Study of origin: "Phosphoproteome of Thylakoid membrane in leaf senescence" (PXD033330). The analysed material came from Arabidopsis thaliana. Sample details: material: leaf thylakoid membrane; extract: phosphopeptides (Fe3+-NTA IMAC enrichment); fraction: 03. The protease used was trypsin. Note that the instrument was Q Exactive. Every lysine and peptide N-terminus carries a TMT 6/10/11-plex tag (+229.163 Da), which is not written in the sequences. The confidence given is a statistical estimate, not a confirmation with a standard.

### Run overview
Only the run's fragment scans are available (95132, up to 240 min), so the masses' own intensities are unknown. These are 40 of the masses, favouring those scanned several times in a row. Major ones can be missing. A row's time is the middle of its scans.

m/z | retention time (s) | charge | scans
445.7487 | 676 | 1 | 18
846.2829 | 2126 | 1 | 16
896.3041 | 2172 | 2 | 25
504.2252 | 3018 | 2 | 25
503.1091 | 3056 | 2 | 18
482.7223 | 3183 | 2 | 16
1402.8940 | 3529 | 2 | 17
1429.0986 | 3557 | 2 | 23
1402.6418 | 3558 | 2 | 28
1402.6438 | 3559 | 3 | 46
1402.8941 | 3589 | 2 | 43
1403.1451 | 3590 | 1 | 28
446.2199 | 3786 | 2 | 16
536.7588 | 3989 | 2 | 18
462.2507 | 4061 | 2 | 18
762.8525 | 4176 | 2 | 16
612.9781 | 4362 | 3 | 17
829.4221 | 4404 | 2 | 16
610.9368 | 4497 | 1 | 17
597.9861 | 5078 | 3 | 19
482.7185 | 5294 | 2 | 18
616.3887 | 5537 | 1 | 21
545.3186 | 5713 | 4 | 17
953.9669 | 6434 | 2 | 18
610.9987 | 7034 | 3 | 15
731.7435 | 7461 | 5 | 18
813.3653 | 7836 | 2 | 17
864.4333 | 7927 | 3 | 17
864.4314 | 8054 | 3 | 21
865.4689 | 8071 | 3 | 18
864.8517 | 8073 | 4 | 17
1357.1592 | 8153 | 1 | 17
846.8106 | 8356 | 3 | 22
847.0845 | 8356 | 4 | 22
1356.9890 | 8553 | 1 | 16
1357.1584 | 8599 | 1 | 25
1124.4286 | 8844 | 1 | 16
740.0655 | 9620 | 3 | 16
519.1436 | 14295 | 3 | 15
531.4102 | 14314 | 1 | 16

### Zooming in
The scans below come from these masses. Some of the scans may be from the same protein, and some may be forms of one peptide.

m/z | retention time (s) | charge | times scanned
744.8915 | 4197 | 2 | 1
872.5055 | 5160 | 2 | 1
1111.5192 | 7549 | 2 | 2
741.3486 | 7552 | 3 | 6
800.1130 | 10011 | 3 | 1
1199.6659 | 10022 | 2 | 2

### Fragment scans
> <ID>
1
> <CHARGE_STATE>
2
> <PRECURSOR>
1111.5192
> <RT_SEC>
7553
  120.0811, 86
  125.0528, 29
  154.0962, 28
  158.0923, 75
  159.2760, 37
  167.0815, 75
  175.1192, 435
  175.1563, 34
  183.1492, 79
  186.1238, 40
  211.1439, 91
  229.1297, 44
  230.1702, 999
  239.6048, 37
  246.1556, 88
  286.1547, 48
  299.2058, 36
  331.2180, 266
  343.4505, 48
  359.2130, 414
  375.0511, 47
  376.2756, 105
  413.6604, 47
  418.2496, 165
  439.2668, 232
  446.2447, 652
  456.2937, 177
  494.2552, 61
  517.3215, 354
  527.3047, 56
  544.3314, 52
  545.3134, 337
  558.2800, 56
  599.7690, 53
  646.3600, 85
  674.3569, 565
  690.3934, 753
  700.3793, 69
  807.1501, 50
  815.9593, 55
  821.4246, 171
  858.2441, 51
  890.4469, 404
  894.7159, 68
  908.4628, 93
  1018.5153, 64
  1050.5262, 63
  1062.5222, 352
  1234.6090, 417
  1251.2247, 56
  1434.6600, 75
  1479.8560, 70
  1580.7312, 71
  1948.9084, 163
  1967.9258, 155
Assignment: ESVEFS(+79.97)PSSASDFSPLAR - confident, 98%
Identified fragments:
mz,ion
175.1192,y1
246.1556,y2
456.2937,y4
690.3934,y6
1050.5262,y10
1234.6090,y12
359.2130,b1
446.2447,b2
545.3134,b3
674.3569,b4
821.4246,b5
158.0923,y1-NH3
229.1297,y2-NH3
439.2668,y4-NH3
527.3047,b3-H2O
890.4469,b6-H3PO4
1434.6600,b12-H3PO4
331.2180,a1
418.2496,a2
517.3215,a3
646.3600,a4
1062.5222,p-H3PO4^2+
183.1492,internal PL-CO
211.1439,internal PL
120.0811,F immonium
230.1702,intact tag

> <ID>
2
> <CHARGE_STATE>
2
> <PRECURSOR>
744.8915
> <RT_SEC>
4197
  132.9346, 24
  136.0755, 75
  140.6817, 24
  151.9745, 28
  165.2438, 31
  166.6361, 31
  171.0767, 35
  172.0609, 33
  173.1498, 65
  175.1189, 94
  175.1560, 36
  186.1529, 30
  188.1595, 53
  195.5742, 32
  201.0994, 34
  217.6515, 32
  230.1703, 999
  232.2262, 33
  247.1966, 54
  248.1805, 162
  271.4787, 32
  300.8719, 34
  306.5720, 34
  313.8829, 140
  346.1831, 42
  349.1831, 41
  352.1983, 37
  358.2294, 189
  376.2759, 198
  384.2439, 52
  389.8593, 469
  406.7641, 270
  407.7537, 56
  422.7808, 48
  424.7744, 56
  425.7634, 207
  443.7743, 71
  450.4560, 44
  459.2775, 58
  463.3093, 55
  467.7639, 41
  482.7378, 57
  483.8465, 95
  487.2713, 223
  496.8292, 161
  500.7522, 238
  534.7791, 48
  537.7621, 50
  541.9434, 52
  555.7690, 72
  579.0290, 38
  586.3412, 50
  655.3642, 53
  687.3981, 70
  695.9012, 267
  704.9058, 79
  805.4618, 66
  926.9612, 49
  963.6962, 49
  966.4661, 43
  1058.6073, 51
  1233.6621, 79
Assignment: QEVS(+79.97)TATSK - likely, 65%; QEVST(+79.97)ATSK - unlikely, 20%; QEVSTAT(+79.97)SK - unlikely, 10%
Identified fragments under the best match:
mz,ion
376.2759,y1
463.3093,y2
358.2294,b1
487.2713,b2
586.3412,b3
805.4618,y6-H3PO4
655.3642,b4-H3PO4
459.2775,a2
695.9012,p-H3PO4^2+
230.1703,intact tag

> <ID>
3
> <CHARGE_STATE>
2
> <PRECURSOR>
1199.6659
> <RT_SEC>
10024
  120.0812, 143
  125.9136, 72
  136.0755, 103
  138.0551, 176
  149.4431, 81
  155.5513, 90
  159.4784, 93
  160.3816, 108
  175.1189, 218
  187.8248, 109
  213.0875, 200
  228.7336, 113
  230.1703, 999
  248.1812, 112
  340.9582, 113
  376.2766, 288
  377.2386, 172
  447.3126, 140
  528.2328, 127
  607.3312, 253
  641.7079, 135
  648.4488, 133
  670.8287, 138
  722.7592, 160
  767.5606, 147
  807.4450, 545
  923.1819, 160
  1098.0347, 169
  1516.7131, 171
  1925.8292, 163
Assignment: FETLSYLPDLSDVELAK - probable, 90%
Identified fragments:
mz,ion
376.2766,y1
447.3126,y2
377.2386,b1
607.3312,b3
807.4450,b5
528.2328,internal PDLSD
120.0812,F immonium
136.0755,Y immonium
230.1703,intact tag

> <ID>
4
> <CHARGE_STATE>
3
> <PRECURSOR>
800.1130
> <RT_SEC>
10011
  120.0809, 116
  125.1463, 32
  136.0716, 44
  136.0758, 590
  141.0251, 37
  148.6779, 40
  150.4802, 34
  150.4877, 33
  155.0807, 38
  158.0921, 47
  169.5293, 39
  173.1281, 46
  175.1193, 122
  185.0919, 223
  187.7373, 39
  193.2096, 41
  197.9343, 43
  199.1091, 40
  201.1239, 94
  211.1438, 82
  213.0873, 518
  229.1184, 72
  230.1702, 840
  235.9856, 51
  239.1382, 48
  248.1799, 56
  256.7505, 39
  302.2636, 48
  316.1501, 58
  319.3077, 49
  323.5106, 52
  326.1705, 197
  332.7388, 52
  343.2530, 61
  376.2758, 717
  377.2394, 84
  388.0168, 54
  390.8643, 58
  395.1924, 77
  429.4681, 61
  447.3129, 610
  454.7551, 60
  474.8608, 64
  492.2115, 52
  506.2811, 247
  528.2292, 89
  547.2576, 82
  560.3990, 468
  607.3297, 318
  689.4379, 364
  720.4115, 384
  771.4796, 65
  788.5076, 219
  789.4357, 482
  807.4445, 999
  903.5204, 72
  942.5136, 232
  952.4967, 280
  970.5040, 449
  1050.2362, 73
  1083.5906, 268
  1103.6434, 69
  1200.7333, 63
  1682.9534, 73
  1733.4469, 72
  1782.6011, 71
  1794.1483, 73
The same neutral mass as scan 3, at another charge and at about the same time. Recurring here: that scan's b1, b3, b5, y1 and y2.
Assignment: FETLSYLPDLSDVELAK - confident, 99%
Identified fragments:
mz,ion
376.2758,y1
447.3129,y2
560.3990,y3
689.4379,y4
788.5076,y5
1103.6434,y8
377.2394,b1
506.2811,b2
607.3297,b3
720.4115,b4
807.4445,b5
970.5040,b6
1083.5906,b7
771.4796,y5-NH3
789.4357,b5-H2O
952.4967,b6-H2O
942.5136,a6
173.1281,internal LS-CO
185.0919,internal PD-CO
201.1239,internal LS
211.1438,internal LP
213.0873,internal PD
229.1184,internal DL
316.1501,internal DLS
326.1705,internal LPD
528.2292,internal PDLSD
120.0809,F immonium
136.0758,Y immonium
230.1702,intact tag

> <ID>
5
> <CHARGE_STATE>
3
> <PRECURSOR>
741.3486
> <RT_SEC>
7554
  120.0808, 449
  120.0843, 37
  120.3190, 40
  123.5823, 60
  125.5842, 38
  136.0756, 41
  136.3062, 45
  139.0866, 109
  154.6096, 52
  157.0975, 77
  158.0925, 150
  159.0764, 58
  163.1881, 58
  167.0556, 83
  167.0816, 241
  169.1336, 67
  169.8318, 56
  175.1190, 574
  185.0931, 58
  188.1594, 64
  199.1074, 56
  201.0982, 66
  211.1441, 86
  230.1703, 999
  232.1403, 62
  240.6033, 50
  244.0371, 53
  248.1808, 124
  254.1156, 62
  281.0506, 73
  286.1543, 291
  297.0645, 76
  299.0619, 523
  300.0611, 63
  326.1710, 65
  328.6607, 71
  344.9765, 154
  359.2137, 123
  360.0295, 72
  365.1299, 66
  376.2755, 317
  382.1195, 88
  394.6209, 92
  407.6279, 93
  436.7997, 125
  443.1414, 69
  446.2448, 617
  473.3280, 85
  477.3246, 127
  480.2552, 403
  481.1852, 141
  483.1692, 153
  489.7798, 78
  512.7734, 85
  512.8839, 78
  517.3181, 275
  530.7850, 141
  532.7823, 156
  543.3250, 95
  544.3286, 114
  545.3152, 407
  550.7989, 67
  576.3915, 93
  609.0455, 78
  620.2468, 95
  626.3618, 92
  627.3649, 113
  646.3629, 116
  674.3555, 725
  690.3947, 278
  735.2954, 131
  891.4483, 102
The same neutral mass as scan 1, in a different charge state and at about the same time. The peaks in common include scan 1's b1, b2, b3, b4, y1 and y6.
Assignment: ESVEFS(+79.97)PSSASDFSPLAR - likely, 70%; ESVEFSPSSAS(+79.97)DFSPLAR - unlikely, 10%
Identified fragments under the best match:
mz,ion
175.1190,y1
123.5823,y2^2+
543.3250,y5
690.3947,y6
359.2137,b1
446.2448,b2
545.3152,b3
674.3555,b4
158.0925,y1-NH3
517.3181,a3
646.3629,a4
120.0808,F immonium
230.1703,intact tag

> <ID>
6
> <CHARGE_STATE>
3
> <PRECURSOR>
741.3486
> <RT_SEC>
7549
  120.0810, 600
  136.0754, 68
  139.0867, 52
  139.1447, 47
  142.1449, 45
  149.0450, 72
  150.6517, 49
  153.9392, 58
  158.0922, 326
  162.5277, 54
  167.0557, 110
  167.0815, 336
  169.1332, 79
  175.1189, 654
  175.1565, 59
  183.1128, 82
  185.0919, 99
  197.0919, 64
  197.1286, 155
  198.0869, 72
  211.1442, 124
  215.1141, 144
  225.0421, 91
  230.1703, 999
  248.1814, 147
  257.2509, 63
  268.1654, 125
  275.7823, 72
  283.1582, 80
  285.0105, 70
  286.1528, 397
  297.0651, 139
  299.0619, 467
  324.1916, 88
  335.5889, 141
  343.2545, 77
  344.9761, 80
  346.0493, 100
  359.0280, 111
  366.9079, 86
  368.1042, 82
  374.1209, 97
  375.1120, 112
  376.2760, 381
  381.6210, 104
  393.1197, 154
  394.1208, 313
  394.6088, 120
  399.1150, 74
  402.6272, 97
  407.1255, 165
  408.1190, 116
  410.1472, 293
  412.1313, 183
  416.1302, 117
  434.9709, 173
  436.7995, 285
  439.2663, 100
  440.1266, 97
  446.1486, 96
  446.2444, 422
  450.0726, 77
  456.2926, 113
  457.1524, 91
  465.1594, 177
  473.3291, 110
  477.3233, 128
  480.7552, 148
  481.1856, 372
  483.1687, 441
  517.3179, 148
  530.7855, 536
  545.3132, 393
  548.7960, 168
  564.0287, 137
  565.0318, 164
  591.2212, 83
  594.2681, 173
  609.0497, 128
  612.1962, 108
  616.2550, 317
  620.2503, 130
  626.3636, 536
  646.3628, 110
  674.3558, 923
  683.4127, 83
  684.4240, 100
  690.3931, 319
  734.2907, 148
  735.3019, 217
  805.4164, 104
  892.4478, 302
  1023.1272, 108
The same neutral mass as scan 1, in a different charge state and at about the same time. The peaks in common include scan 1's b2, b3, b4, y1, y4 and y6.
Assignment: ESVEFS(+79.97)PSSASDFSPLAR - likely, 80%
Identified fragments:
mz,ion
175.1189,y1
456.2926,y4
690.3931,y6
805.4164,y7
892.4478,y8
446.2444,b2
545.3132,b3
674.3558,b4
158.0922,y1-NH3
439.2663,y4-NH3
517.3179,a3
646.3628,a4
120.0810,F immonium
230.1703,intact tag

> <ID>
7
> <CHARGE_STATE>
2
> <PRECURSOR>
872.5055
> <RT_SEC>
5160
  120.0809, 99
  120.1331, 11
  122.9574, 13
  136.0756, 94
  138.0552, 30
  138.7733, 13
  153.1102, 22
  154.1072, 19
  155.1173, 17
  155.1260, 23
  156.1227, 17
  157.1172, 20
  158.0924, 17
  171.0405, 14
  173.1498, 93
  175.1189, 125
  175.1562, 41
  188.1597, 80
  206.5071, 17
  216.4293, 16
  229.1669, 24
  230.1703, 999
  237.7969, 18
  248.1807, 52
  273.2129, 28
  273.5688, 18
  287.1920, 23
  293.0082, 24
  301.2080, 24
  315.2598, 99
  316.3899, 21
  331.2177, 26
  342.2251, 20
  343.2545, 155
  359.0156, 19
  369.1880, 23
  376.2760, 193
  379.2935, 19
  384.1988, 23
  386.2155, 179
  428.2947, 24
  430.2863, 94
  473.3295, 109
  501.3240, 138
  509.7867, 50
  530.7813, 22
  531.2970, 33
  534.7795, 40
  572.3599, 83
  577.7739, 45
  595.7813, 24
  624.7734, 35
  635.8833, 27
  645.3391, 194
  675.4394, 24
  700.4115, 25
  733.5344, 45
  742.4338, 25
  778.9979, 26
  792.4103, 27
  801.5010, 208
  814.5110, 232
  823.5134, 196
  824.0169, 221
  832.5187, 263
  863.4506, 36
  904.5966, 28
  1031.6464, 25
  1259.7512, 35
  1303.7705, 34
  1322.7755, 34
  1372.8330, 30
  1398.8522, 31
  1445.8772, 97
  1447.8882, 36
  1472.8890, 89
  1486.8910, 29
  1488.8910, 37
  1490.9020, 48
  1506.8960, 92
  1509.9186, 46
Assignment: LSAATS(+79.97)GNKK - possible, 50%; LSAAT(+79.97)SGNKK - possible, 50%
Identified fragments under the best match:
mz,ion
376.2760,y1
733.5344,y2
904.5966,y4
343.2545,b1
430.2863,b2
501.3240,b3
572.3599,b4
1303.7705,y9-H3PO4
742.4338,b6-H3PO4
635.8833,b9-H3PO4^2+
315.2598,a1
473.3295,a3
823.5134,p-H3PO4^2+
230.1703,intact tag
824.0169,p-H3PO4^2+ isotope

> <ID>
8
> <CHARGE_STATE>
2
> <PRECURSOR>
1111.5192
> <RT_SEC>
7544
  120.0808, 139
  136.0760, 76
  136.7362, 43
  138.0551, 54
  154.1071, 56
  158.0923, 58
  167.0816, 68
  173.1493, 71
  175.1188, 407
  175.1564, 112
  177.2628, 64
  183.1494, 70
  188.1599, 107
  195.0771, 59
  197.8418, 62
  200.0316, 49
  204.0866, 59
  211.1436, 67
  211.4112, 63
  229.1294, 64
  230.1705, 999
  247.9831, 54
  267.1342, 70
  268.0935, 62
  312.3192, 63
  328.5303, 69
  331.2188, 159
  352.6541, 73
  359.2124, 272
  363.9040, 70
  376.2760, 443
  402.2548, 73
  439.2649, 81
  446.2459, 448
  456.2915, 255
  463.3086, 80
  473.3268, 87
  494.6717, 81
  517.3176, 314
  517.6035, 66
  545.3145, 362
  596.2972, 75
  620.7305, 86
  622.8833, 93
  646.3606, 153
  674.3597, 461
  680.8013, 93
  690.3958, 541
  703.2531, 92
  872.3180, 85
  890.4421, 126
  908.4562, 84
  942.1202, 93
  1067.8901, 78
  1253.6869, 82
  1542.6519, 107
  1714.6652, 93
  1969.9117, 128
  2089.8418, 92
Assignment: ESVEFSPS(+79.97)SASDFSPLAR - unlikely, 30%; ESVEFSPSS(+79.97)ASDFSPLAR - unlikely, 30%; ESVEFSPSSAS(+79.97)DFSPLAR - unlikely, 20%; ESVEFS(+79.97)PSSASDFSPLAR - unlikely, 10%
Identified fragments under the best match:
mz,ion
175.1188,y1
456.2915,y4
690.3958,y6
359.2124,b1
446.2459,b2
545.3145,b3
674.3597,b4
908.4562,b6
158.0923,y1-NH3
229.1294,y2-NH3
439.2649,y4-NH3
890.4421,b6-H2O
331.2188,a1
517.3176,a3
646.3606,a4
183.1494,internal PL-CO
211.1436,internal PL
120.0808,F immonium
230.1705,intact tag

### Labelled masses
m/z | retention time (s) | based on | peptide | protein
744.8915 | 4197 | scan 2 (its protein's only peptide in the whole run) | QEVS(+79.97)TATSK (site uncertain) | hypothetical protein (A0A7G2DS10) (rests on one peptide)
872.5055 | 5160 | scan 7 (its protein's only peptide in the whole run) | LSAATS(+79.97)GNKK (site uncertain) | LPA2 (rests on one peptide)
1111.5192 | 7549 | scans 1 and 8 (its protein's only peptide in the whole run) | ESVEFS(+79.97)PSSASDFSPLAR | At1g51890 (rests on one peptide)
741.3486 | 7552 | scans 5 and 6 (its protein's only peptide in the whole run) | ESVEFS(+79.97)PSSASDFSPLAR (uncertain) | At1g51890, if the peptide is right (rests on one peptide)
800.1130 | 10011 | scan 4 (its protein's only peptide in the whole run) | FETLSYLPDLSDVELAK | RBCS-2B (or a close relative) (rests on one peptide)
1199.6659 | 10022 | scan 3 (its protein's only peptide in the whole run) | FETLSYLPDLSDVELAK | RBCS-2B (or a close relative) (rests on one peptide)